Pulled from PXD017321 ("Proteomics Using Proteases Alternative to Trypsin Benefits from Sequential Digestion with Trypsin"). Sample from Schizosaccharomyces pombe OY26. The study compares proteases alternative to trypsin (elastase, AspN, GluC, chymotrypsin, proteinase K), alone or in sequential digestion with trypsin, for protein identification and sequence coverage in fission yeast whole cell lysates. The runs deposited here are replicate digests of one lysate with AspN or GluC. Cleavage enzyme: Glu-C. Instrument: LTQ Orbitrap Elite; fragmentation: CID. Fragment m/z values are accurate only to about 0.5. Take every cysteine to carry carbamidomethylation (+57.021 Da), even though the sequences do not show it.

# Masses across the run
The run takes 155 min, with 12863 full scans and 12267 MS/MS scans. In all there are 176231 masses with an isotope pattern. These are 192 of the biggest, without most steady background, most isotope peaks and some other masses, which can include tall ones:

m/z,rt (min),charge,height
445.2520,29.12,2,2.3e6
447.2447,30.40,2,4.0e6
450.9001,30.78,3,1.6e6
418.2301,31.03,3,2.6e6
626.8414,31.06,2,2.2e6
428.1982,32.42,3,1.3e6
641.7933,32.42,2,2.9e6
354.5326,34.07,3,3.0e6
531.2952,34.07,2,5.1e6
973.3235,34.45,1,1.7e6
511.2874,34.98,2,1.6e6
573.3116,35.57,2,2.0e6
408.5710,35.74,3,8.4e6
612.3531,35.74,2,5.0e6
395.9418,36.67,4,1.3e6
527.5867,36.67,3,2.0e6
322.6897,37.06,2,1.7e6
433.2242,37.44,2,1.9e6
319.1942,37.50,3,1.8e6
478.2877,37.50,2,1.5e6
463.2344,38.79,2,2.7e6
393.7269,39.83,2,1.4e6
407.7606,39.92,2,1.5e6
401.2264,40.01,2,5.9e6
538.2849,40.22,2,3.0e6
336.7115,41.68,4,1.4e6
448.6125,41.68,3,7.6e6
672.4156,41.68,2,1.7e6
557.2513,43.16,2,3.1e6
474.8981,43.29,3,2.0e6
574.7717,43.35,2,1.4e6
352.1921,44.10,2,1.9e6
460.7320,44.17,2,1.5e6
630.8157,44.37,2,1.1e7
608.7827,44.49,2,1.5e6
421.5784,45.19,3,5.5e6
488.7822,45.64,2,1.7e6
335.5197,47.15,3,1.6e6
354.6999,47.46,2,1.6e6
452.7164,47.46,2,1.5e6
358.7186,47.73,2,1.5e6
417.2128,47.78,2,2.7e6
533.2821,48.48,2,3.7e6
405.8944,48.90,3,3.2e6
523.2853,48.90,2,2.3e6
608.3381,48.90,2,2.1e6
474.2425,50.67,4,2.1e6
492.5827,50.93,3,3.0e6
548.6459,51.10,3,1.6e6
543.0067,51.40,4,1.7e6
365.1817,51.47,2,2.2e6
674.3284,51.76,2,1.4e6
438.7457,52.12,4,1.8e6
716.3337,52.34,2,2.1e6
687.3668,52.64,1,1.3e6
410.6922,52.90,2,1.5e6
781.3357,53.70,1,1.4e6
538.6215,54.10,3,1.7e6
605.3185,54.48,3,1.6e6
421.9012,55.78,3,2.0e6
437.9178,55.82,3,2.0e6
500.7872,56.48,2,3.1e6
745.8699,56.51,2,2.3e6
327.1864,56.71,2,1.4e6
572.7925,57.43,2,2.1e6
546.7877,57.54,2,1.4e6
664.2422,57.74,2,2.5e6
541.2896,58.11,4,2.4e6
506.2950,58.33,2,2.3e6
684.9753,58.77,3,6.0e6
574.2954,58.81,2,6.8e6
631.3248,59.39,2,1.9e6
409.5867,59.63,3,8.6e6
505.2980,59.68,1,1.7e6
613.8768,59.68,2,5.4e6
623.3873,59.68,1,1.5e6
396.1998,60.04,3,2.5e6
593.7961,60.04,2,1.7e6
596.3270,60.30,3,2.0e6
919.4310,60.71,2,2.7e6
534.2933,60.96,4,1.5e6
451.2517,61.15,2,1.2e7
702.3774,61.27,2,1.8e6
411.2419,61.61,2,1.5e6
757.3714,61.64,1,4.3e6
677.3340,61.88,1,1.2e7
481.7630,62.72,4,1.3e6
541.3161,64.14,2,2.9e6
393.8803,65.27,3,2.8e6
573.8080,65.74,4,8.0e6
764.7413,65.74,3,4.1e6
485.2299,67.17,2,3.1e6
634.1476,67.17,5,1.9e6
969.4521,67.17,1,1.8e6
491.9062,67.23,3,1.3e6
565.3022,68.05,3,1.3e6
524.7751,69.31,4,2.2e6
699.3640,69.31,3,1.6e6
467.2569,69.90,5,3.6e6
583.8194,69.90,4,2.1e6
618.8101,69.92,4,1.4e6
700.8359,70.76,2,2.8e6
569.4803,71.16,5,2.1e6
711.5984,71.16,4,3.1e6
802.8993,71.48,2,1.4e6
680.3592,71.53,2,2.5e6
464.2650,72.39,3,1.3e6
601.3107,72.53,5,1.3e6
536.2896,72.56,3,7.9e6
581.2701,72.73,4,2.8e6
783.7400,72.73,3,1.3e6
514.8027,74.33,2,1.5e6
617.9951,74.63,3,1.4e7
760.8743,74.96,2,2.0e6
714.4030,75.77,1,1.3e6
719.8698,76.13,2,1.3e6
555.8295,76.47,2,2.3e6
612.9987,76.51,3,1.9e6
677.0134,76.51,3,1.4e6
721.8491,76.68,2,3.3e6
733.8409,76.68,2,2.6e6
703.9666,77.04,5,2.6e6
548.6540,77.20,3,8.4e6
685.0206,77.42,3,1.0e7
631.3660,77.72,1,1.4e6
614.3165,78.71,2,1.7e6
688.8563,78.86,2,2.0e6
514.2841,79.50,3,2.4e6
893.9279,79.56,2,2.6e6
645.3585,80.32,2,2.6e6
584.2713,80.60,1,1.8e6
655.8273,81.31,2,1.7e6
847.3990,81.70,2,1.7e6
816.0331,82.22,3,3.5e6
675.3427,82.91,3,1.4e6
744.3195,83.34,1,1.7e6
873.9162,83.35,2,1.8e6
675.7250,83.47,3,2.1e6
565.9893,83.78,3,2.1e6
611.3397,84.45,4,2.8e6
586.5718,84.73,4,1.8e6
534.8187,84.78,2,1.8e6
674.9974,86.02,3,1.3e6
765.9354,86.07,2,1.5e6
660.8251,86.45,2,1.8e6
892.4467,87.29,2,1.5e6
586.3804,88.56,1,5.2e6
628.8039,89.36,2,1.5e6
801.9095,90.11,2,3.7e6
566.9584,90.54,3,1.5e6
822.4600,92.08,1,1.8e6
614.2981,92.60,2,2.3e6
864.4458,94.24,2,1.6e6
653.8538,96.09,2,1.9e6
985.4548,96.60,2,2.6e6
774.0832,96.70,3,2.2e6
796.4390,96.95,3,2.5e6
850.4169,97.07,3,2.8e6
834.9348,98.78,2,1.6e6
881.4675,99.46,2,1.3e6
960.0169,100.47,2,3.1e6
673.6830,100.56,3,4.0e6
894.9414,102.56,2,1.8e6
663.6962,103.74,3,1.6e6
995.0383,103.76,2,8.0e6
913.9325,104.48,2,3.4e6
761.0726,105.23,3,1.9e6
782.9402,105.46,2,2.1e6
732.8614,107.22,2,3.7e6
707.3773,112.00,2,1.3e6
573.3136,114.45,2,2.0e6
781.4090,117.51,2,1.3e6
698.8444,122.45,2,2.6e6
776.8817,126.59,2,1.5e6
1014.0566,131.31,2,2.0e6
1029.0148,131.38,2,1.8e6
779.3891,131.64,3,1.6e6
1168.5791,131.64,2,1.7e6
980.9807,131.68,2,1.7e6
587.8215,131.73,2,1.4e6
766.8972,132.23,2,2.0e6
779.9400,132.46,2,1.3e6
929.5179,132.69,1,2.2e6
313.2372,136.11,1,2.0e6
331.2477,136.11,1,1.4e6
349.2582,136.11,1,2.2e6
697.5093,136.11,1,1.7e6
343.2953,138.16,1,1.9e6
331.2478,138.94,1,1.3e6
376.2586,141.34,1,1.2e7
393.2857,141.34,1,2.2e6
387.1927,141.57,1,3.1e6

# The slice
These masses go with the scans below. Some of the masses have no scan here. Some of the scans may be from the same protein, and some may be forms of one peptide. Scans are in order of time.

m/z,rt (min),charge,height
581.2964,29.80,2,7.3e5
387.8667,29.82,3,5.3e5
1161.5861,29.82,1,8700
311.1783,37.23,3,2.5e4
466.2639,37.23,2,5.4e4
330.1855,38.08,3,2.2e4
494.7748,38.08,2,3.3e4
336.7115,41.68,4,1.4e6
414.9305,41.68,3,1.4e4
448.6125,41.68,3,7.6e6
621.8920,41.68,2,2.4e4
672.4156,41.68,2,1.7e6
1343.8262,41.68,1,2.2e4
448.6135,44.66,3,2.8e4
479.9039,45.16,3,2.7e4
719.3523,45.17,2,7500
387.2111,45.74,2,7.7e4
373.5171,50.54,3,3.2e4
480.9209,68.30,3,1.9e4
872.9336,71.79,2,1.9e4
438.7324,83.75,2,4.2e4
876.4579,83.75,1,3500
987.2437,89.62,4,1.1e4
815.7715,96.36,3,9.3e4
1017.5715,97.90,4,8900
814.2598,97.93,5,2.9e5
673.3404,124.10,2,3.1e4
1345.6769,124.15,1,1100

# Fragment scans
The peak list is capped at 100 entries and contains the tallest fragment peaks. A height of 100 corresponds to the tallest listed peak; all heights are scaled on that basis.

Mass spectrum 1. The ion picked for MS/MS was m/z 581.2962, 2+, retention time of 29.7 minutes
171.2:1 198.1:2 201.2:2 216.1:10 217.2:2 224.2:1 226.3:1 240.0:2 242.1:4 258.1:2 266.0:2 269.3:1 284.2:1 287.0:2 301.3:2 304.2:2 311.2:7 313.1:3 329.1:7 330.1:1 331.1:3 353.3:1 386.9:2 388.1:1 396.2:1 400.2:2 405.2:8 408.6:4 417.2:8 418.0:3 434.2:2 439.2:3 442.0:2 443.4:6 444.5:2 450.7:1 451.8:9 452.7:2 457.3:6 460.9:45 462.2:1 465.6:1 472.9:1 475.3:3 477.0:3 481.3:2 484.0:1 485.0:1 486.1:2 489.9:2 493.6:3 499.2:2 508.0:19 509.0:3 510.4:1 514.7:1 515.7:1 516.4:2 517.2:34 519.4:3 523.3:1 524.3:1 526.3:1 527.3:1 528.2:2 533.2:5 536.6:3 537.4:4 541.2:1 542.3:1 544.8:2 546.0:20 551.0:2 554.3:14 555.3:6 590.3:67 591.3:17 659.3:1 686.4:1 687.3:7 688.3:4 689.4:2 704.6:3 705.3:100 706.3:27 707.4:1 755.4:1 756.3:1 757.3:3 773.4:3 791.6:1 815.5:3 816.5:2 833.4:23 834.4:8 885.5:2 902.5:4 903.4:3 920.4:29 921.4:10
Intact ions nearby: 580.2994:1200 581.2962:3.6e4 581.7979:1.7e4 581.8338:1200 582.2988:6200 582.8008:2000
Candidates, best first:
- AGISKDGQTRE	very high, 99%
Protein: Elongation factor 1-alpha-A (tef101, P0CT53) (or a close relative)
Fragment ions:
b3: 242.1
y2: 304.2
b4-H2O: 311.2
b4: 329.1
y3: 405.2
y7++: 417.2
b5-H2O: 439.2
y8-H2O++: 451.8
b5: 457.3
y8++: 460.9
b10++: 508.0
y9++: 517.2
y4: 533.2
y10++: 546.0
b6-H2O: 554.3
y5: 590.3
y5 M+1: 591.3
y6-H2O: 687.3
y6: 705.3
y6 M+1: 706.3
b8: 757.3
y7-H2O: 815.5
y7-H2O M+1: 816.5
y7: 833.4
y7 M+1: 834.4
y8-H2O: 902.5
y8: 920.4
y8 M+1: 921.4

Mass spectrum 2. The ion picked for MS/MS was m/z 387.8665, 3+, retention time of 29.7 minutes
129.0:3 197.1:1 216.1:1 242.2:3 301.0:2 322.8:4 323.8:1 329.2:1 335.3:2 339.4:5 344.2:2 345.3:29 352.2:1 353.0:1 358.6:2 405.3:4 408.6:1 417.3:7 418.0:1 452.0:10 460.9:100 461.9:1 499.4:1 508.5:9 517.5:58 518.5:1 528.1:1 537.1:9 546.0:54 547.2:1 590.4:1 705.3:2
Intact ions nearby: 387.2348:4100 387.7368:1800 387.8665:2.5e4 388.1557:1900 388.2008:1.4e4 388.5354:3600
Same neutral mass as scan 1, in a different charge state and at about the same time. Shared peaks include that scan's b3, y3, y7++, y8++, y9++ and y10++.
Candidates, best first:
- AGISKDGQTRE	very high, 99%
Protein: Elongation factor 1-alpha-A (tef101, P0CT53) (or a close relative)
Fragment ions:
b2: 129.0
b3: 242.2
y6-H2O++: 344.2
y9+++: 345.3
y3: 405.3
y7++: 417.3
y8-H2O++: 452.0
y8++: 460.9
y9++: 517.5
y10-H2O++: 537.1
y10++: 546.0

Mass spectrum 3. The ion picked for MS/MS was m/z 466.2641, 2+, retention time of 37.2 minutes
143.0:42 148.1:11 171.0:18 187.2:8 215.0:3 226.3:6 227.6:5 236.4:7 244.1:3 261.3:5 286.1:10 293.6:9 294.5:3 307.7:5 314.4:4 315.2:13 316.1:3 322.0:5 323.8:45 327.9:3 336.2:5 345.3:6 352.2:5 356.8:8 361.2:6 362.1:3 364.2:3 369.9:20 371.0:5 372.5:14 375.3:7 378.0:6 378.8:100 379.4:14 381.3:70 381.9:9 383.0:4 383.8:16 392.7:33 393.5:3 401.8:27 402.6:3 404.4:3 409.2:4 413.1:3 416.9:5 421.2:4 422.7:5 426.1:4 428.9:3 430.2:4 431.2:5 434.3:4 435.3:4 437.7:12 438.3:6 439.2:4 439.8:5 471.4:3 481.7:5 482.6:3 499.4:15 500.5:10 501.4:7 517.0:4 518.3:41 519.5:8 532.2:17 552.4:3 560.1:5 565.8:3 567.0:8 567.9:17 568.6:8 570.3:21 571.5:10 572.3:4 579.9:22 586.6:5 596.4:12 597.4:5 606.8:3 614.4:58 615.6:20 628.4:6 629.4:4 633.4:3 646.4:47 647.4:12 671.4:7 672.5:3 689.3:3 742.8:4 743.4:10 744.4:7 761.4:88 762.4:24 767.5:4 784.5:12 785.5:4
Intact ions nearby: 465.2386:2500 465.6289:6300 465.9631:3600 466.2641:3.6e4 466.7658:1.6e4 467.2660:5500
Candidates, best first:
- GIDKRTIE	very high, 99%
Protein: Elongation factor 1-alpha-A (tef101, P0CT53) (or a close relative)
Fragment ions:
a2: 143.0
y1: 148.1
b2: 171.0
b3: 286.1
y5++: 323.8
y6++: 381.3
b7++: 392.7
y7++: 437.7
y4: 518.3
b5-H2O: 552.4
b5: 570.3
y5-H2O: 628.4
y5: 646.4
y5 M+1: 647.4
b6: 671.4
b6 M+1: 672.5
y6-H2O: 743.4
y6: 761.4
y6 M+1: 762.4
b7-NH3: 767.5
b7: 784.5
b7 M+1: 785.5

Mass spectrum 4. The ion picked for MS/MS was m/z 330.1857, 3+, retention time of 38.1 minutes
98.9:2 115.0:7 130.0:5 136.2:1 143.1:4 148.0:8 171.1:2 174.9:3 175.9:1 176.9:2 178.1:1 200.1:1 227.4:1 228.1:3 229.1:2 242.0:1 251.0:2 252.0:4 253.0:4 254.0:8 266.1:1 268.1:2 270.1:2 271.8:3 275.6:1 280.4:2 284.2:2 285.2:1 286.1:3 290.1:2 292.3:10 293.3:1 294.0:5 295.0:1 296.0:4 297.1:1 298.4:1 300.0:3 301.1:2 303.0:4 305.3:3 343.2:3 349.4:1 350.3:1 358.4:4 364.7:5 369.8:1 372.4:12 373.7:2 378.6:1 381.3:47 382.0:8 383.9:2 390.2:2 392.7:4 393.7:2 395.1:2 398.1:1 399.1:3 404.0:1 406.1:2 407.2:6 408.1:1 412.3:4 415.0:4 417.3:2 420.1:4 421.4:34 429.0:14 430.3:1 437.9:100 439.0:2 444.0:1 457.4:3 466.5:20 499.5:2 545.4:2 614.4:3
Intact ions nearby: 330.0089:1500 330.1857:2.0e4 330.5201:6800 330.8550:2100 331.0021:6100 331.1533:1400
Relative to scan 3, the neutral mass is about 57.02 Da heavier. The peaks in common include scan 3's y1, y6++ and y7++. Shifted by that mass, divided by the ion's charge: scan 3's b2 to 228.1 (b3 here), b3 to 343.2 (b4 here), b7++ to 421.4 (b8++ here).
Candidates, best first:
- GGIDKRTIE	very high, 99%
Protein: Elongation factor 1-alpha-A (tef101, P0CT53) (or a close relative)
Fragment ions:
b2: 115.0
y1: 148.0
b3: 228.1
y7+++: 292.3
b4: 343.2
y6-H2O++: 372.4
y6++: 381.3
b8++: 421.4
y7-H2O++: 429.0
y7++: 437.9
y8++: 466.5

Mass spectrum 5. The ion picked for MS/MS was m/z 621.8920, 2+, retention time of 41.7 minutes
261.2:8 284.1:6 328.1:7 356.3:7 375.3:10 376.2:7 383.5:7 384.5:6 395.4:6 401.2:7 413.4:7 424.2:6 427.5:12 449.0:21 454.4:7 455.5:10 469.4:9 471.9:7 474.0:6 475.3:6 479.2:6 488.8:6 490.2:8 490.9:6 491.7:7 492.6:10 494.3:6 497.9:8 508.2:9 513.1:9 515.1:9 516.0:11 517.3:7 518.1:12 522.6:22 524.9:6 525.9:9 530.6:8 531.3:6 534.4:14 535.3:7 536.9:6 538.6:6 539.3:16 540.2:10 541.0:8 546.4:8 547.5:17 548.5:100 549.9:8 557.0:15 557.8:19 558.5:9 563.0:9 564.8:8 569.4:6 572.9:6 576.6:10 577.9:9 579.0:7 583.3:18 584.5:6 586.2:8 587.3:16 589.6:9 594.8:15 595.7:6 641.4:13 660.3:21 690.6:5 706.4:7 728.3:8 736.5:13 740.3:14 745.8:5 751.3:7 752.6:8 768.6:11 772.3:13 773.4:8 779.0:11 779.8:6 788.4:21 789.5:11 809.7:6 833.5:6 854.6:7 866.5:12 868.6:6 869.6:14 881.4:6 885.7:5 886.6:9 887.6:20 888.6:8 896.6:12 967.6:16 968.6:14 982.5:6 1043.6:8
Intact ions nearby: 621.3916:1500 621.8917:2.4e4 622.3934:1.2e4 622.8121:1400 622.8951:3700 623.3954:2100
Candidates, best first:
- KAGVVKGKTLLE	very high, 99%
Protein: Elongation factor 1-alpha-A (tef101, P0CT53) (or a close relative)
Fragment ions:
y2: 261.2
a4: 328.1
y4: 475.3
b11++: 548.5
y11++: 557.8
b6: 583.3
y6: 660.3
b8: 768.6
y7: 788.4
y7 M+1: 789.5
b9: 869.6
y8: 887.6
y8 M+1: 888.6
b10: 982.5
y10: 1043.6

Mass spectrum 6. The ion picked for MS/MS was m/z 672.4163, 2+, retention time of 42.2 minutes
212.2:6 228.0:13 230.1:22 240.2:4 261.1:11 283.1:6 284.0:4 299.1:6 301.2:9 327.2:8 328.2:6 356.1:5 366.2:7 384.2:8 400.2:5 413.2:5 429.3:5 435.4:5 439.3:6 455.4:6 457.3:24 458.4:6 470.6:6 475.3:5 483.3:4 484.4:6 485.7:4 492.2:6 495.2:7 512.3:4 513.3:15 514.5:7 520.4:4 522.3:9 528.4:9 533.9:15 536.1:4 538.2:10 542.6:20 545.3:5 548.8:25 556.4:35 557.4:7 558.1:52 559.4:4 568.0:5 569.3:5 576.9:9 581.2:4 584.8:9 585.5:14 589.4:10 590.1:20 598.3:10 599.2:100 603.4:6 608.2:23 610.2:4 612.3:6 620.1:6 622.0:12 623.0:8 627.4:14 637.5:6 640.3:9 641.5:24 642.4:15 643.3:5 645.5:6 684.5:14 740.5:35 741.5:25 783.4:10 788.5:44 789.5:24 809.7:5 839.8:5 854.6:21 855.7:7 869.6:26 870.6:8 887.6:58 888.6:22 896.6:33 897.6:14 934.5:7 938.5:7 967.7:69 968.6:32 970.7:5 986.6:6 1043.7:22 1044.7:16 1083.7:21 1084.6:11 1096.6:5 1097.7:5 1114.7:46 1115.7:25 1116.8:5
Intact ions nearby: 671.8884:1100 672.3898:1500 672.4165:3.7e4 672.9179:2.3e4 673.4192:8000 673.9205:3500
Against scan 5, this peptide measures about 101.05 Da heavier. The two peak together, so the shorter may have broken off the longer in the ion source. The peaks in common include scan 5's y2, y4, y7, y8, y10 and y11++. Shifted by that mass, divided by the ion's charge: scan 5's b6 to 684.5 (b7 here), b8 to 869.6 (b9 here), b9 to 970.7 (b10 here), b10 to 1083.7 (b11 here), b11++ to 599.2 (b12++ here).
Candidates, best first:
- TKAGVVKGKTLLE	very high, 99%
Protein: Elongation factor 1-alpha-A (tef101, P0CT53) (or a close relative)
Fragment ions:
b2-H2O: 212.2
b2: 230.1
y2: 261.1
b3-H2O: 283.1
b3: 301.2
a5: 429.3
b5-H2O: 439.3
b5: 457.3
b5 M+1: 458.4
y4: 475.3
y10++: 522.3
a6: 528.4
b6: 556.4
b6 M+1: 557.4
y11++: 558.1
b12++: 599.2
y5: 603.4
y12++: 622.0
b7: 684.5
y7: 788.5
y7 M+1: 789.5
b9: 869.6
b9 M+1: 870.6
y8: 887.6
y8 M+1: 888.6
b10: 970.7
y9: 986.6
y10: 1043.7
y10 M+1: 1044.7
b11: 1083.7
b11 M+1: 1084.6
y11-H2O: 1096.6
y11-NH3: 1097.7
y11: 1114.7
y11 M+1: 1115.7

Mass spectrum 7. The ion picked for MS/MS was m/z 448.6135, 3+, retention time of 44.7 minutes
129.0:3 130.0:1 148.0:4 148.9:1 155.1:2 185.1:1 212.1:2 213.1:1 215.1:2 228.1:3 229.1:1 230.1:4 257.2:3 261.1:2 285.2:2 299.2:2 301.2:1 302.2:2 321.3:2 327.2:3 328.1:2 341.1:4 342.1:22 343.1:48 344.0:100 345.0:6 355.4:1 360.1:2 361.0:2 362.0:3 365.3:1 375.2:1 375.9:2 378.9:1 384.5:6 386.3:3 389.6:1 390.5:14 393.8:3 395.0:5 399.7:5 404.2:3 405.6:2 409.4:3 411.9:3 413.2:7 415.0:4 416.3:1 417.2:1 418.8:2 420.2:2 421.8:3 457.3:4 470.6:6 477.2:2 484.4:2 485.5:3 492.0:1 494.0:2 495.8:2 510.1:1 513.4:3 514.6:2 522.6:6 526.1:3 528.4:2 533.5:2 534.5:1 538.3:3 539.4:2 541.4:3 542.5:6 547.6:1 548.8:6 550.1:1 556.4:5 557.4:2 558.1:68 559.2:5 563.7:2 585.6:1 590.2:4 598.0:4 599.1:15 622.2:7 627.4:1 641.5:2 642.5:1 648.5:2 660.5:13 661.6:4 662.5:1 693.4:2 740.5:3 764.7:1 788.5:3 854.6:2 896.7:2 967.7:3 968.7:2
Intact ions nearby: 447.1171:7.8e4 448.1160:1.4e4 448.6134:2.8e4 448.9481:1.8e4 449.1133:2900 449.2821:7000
Same neutral mass as scan 6, in a different charge state, but 2 min later. The peaks in common include that scan's b2, b6, b12++, y2, y7, y10++ and y11++.
Candidates, best first:
- TKAGVVKGKTLLE	very high, 99%
Protein: Elongation factor 1-alpha-A (tef101, P0CT53) (or a close relative)
Fragment ions:
y1: 148.0
b2: 230.1
y2: 261.1
b7++: 343.1
y7++: 395.0
y9++: 494.0
y10++: 522.6
b11++: 542.5
b6: 556.4
b6 M+1: 557.4
y11++: 558.1
b12++: 599.1
y6: 660.5
y6 M+1: 661.6
y7: 788.5

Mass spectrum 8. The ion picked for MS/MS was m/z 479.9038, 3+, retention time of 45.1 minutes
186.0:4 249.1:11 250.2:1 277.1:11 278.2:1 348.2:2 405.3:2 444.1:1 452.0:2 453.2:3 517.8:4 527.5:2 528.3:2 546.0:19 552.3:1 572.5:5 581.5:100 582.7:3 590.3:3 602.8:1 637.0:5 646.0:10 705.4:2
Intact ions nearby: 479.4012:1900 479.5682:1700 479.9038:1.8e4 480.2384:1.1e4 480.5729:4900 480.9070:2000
Candidates, best first:
- FEAGISKDGQTRE	very high, 99%
Protein: Elongation factor 1-alpha-A (tef101, P0CT53) (or a close relative)
Fragment ions:
a2: 249.1
b2: 277.1
b3: 348.2
b9++: 453.2
y10++: 546.0
y11++: 581.5
y5: 590.3
y12++ or b12++: 646.0

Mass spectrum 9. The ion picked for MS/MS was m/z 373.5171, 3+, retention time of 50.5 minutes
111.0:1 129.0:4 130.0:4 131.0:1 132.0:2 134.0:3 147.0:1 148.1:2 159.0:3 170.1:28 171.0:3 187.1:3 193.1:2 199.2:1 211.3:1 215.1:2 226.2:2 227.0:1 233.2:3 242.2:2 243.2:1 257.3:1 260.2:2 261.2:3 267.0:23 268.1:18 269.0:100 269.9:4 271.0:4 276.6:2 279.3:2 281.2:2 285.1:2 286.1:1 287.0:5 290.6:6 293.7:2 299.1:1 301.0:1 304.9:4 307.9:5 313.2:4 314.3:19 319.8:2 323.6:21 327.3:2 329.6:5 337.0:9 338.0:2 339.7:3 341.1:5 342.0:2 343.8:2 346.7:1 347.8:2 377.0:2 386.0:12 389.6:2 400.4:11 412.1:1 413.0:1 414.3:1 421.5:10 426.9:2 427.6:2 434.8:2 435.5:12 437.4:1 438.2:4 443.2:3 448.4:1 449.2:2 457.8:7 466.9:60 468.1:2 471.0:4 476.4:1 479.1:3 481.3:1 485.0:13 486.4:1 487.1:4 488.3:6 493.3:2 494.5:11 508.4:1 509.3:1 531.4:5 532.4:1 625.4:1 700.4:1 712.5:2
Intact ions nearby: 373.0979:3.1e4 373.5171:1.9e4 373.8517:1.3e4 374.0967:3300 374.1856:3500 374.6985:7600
Candidates, best first: unknown

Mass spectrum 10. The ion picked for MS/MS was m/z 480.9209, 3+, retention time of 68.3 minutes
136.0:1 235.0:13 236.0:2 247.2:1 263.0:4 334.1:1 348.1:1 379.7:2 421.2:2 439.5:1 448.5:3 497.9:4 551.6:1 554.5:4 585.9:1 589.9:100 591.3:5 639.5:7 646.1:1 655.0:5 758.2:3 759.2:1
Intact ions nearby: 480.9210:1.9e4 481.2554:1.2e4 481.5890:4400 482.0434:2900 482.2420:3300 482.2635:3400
Candidates, best first:
- YVALVHPDIERE	very high, 99%
Protein: Eukaryotic translation initiation factor 6 (tif6, O94476)
Fragment ions:
a2: 235.0
b2: 263.0
y8++: 497.9
y9++: 554.5
y10++: 589.9
y11++: 639.5
y6: 758.2
y6 M+1: 759.2

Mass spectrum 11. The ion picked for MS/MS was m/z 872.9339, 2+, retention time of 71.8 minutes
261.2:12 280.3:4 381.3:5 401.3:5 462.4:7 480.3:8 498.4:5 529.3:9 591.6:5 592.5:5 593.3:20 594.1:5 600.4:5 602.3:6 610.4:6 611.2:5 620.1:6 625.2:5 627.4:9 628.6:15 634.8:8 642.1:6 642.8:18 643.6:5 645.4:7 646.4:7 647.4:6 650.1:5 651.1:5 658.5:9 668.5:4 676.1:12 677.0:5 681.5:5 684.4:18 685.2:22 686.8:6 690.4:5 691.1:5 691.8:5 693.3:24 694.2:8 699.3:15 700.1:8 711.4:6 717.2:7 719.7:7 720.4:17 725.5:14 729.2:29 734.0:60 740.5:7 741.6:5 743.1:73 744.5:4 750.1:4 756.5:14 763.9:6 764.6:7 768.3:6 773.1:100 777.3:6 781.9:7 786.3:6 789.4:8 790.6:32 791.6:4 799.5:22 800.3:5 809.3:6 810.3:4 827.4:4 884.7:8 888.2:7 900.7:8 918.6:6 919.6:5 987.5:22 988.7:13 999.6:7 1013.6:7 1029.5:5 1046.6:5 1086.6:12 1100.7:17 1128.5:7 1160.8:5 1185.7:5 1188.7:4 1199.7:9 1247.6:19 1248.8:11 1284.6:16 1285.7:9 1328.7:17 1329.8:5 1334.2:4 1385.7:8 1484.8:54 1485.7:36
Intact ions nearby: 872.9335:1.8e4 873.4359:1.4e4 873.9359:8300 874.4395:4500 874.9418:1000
Candidates, best first:
- SLPTVSNQEKDEGVIE	very high, 99%
Protein: UBX domain-containing protein 4 (ubx4, Q9P7L2)
Fragment ions:
y2: 261.2
b3-H2O: 280.3
b4-H2O: 381.3
b5-H2O: 480.3
b5: 498.4
y5-NH3: 529.3
b7-H2O: 681.5
b13++: 693.3
b7: 699.3
b14-H2O++: 734.0
b14++: 743.1
y14++: 773.1
y7: 789.4
b15-H2O++: 790.6
b15++ or a8: 799.5
b8: 827.4
y8: 918.6
y9-NH3: 1029.5
y9: 1046.6
b11: 1199.7
y11: 1247.6
y11 M+1: 1248.8
b12: 1328.7
b13: 1385.7
b14: 1484.8
b14 M+1: 1485.7

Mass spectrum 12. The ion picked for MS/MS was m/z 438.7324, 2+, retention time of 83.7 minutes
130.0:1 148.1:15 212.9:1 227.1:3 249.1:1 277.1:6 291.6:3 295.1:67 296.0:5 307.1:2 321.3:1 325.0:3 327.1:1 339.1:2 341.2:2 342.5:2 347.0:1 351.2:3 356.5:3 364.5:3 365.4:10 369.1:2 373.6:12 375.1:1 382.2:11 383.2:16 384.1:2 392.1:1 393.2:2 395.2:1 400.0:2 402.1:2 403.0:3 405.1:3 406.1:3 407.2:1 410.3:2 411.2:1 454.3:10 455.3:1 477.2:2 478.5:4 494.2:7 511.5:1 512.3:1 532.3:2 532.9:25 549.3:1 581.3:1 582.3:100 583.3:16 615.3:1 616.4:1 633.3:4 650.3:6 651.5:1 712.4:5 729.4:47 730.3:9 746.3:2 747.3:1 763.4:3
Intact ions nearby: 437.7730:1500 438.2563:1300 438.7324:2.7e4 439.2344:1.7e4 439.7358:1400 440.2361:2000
Candidates, best first:
- (ac)-ALRAQFE	very high, 99%
Protein: Eukaryotic translation initiation factor 6 (tif6, O94476)
Fragment ions:
y1: 148.1
b2: 227.1
y2-H2O: 277.1
y2: 295.1
b6++: 365.4
y6-H2O++ or y6-NH3++: 373.6
y6++: 382.2
b3: 383.2
b3 M+1: 384.1
y3-H2O: 405.1
y3-NH3: 406.1
y3-NH3 M+1: 407.2
b4: 454.3
b4 M+1: 455.3
y4: 494.2
b5: 582.3
b5 M+1: 583.3
y5-NH3: 633.3
y5: 650.3
y5 M+1: 651.5
b6-NH3: 712.4
b6: 729.4
b6 M+1: 730.3
y6-NH3: 746.3
y6-NH3 M+1: 747.3
y6: 763.4

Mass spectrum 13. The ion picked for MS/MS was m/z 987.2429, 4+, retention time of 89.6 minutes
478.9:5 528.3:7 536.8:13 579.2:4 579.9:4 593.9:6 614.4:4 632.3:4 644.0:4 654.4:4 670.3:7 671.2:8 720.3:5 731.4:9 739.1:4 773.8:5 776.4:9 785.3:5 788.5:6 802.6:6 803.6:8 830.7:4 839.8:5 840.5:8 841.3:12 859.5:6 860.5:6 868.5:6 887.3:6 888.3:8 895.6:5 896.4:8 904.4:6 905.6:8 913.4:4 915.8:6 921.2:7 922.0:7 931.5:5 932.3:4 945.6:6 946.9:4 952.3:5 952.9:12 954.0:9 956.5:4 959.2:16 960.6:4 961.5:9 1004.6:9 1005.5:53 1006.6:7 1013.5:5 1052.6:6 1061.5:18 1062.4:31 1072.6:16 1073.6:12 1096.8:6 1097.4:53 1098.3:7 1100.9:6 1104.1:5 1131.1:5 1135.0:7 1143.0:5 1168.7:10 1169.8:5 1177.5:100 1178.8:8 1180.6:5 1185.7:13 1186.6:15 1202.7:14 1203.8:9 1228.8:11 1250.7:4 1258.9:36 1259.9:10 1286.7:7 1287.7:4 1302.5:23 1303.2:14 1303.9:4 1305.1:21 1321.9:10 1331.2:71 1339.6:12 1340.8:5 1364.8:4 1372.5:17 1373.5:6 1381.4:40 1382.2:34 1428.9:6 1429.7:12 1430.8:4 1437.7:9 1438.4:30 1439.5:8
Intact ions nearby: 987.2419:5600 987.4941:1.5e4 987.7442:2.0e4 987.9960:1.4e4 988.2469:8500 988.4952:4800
Candidates, best first:
- VFRQTVAGNVLTGSYCALSNQGALVHPRTSIQEQDE	very high, 99%
Protein: Eukaryotic translation initiation factor 6 (tif6, O94476)
Fragment ions:
b10++: 536.8
b5-H2O: 614.4
b5: 632.3
b6: 731.4
y13++: 776.4
b7: 802.6
b8: 859.5
b9-NH3: 956.5
y18++: 1005.5
b10: 1072.6
b10 M+1: 1073.6
y20++: 1097.4
y21++: 1177.5
b11: 1185.7
y10: 1202.7
y10 M+1: 1203.8
b34+++: 1228.8
y22++: 1258.9
b12: 1286.7
b12 M+1: 1287.7
y23++: 1302.5
y11: 1339.6
y25++: 1381.4
y26++: 1437.7

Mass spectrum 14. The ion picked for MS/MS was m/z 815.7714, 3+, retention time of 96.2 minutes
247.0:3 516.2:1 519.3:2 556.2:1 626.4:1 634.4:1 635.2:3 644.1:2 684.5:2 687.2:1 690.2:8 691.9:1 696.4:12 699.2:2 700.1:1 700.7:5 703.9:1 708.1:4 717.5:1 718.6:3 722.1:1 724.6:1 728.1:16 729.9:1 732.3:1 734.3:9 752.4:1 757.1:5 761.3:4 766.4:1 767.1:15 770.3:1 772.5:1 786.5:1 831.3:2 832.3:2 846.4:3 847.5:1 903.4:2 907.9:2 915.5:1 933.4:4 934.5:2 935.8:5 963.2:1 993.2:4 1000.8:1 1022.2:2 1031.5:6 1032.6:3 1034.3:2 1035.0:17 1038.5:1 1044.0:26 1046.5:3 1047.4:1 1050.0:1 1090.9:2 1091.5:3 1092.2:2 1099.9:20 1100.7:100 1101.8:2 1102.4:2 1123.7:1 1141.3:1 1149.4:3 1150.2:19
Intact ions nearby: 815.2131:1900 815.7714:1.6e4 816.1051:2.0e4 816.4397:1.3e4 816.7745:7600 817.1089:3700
Candidates, best first:
- SIFKLQDAQPSAIISNRDTLVE	very high, 99%
Protein: Eukaryotic translation initiation factor 6 (tif6, O94476)
Fragment ions:
y2: 247.0
b19-H2O+++: 690.2
b19+++: 696.4
y13++: 708.1
b14++: 757.1
b21+++: 767.1
b7: 832.3
y7: 846.4
y7 M+1: 847.5
y8: 933.4
y8 M+1: 934.5
b18++: 993.2
b9: 1031.5
b9 M+1: 1032.6
b19-NH3++ or b19-H2O++: 1035.0
b19++: 1044.0
y9: 1046.5
y9 M+1: 1047.4
b20++: 1099.9

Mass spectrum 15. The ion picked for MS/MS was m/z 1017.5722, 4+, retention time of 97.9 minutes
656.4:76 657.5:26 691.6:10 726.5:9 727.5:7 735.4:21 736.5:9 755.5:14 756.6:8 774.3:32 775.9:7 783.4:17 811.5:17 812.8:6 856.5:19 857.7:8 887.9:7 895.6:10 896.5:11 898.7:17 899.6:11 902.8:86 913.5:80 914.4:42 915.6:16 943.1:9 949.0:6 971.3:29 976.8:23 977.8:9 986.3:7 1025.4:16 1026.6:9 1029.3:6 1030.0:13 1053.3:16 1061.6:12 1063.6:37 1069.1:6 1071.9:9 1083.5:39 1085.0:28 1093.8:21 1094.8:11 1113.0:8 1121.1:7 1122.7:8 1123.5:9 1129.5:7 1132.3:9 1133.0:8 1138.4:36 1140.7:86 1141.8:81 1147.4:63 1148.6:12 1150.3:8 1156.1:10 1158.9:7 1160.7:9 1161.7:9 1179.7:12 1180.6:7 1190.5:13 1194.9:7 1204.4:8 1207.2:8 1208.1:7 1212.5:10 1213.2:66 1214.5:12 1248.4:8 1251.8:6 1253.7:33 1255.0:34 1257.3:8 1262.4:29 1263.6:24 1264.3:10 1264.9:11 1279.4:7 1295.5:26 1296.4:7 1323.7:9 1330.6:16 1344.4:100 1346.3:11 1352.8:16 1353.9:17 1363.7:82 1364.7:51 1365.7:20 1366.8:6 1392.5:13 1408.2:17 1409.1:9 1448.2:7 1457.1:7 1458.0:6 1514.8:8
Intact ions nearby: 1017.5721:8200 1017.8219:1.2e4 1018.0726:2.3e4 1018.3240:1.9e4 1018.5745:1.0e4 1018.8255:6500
Candidates, best first:
- AIDSIEPPARPTDKPLRLPLQDVYKIGGIGTVPVGRVE	high, 90%
Protein: Elongation factor 1-alpha-A (tef101, P0CT53) (or a close relative)
Fragment ions:
y6: 656.4
y6 M+1: 657.5
y14++: 691.6
y7: 755.5
y7 M+1: 756.6
y8: 856.5
y8 M+1: 857.7
y9: 913.5
y9 M+1: 914.4
y10: 1026.6
y11: 1083.5
y12-H2O: 1122.7
b11-H2O: 1129.5
y12: 1140.7
y13: 1253.7
b23++: 1262.4
y25++: 1352.8
b13: 1363.7
b13 M+1: 1364.7
b25++: 1408.2

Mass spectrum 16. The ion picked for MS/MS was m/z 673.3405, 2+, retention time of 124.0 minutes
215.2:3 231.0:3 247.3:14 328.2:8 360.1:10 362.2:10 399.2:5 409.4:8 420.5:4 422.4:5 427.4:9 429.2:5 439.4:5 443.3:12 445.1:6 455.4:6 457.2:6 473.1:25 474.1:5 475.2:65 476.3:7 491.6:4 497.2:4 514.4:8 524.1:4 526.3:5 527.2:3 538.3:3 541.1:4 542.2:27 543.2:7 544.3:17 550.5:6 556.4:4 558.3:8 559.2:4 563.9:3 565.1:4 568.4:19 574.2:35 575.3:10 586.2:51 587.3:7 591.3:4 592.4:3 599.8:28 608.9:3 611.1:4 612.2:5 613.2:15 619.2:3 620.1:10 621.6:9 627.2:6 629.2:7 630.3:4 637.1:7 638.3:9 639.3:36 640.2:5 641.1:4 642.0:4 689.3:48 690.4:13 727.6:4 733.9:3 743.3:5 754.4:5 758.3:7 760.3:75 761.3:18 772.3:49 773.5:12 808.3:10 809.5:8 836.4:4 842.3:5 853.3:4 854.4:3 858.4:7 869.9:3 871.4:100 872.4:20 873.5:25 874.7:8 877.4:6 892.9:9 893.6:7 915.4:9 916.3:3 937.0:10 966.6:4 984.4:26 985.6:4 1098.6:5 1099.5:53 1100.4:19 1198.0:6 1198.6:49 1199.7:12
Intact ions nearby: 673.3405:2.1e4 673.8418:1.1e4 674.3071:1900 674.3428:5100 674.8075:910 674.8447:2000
Candidates, best first:
- TEEIIADVLDVE	very high, 99%
Protein: Eukaryotic translation initiation factor 6 (tif6, O94476)
Fragment ions:
b2: 231.0
y2: 247.3
b3: 360.1
y3: 362.2
a4: 445.1
y4-H2O: 457.2
b4: 473.1
b4 M+1: 474.1
y4: 475.2
y4 M+1: 476.3
a5: 558.3
y5: 574.2
y5 M+1: 575.3
b5: 586.2
b5 M+1: 587.3
b6-H2O: 639.3
b6-H2O M+1: 640.2
y6: 689.3
y6 M+1: 690.4
y7: 760.3
y7 M+1: 761.3
b7: 772.3
b7 M+1: 773.5
b8-H2O: 853.3
b8: 871.4
b8 M+1: 872.4
y8: 873.5
b9: 984.4
b9 M+1: 985.6
b10: 1099.5
b10 M+1: 1100.4
b11: 1198.6
b11 M+1: 1199.7

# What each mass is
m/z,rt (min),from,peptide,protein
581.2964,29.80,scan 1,AGISKDGQTRE,tef101 (or a close relative)
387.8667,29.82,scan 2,AGISKDGQTRE,tef101 (or a close relative)
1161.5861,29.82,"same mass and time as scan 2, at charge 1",AGISKDGQTRE,tef101 (or a close relative)
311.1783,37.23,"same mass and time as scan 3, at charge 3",GIDKRTIE,tef101 (or a close relative)
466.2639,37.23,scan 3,GIDKRTIE,tef101 (or a close relative)
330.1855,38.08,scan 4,GGIDKRTIE,tef101 (or a close relative)
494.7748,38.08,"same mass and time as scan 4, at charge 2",GGIDKRTIE,tef101 (or a close relative)
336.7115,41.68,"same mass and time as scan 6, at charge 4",TKAGVVKGKTLLE,tef101 (or a close relative)
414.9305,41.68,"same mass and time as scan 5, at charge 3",KAGVVKGKTLLE,tef101 (or a close relative)
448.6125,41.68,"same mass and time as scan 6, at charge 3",TKAGVVKGKTLLE,tef101 (or a close relative)
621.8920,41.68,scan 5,KAGVVKGKTLLE,tef101 (or a close relative)
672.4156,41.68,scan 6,TKAGVVKGKTLLE,tef101 (or a close relative)
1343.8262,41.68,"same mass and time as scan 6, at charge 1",TKAGVVKGKTLLE,tef101 (or a close relative)
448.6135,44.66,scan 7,TKAGVVKGKTLLE,tef101 (or a close relative)
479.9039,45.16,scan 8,FEAGISKDGQTRE,tef101 (or a close relative)
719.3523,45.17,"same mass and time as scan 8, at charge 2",FEAGISKDGQTRE,tef101 (or a close relative)
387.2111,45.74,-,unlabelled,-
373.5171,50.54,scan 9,unlabelled,-
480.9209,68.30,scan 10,YVALVHPDIERE,tif6
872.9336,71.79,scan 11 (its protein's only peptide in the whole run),SLPTVSNQEKDEGVIE,ubx4 (rests on one peptide)
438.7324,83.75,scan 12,(ac)-ALRAQFE,tif6
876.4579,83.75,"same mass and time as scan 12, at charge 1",(ac)-ALRAQFE,tif6
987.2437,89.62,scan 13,VFRQTVAGNVLTGSYCALSNQGALVHPRTSIQEQDE,tif6
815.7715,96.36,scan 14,SIFKLQDAQPSAIISNRDTLVE,tif6
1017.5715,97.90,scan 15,AIDSIEPPARPTDKPLRLPLQDVYKIGGIGTVPVGRVE,tef101 (or a close relative)
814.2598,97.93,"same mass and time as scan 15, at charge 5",AIDSIEPPARPTDKPLRLPLQDVYKIGGIGTVPVGRVE,tef101 (or a close relative)
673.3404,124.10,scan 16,TEEIIADVLDVE,tif6
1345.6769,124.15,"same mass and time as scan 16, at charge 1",TEEIIADVLDVE,tif6

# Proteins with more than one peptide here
- Scans 1, 2, 3, 4, 5, 6, 7, 8 and 15: 7 peptides of Elongation factor 1-alpha-A (tef101, P0CT53). These scans cover residues 32-40, 123-135 and 216-266 of its 460 residues. Each could also come from a close relative.
- Scans 10, 12, 13, 14 and 16: 5 peptides of Eukaryotic translation initiation factor 6 (tif6, O94476). These scans cover residues 2-8, 113-172 and 220-241 of its 244 residues.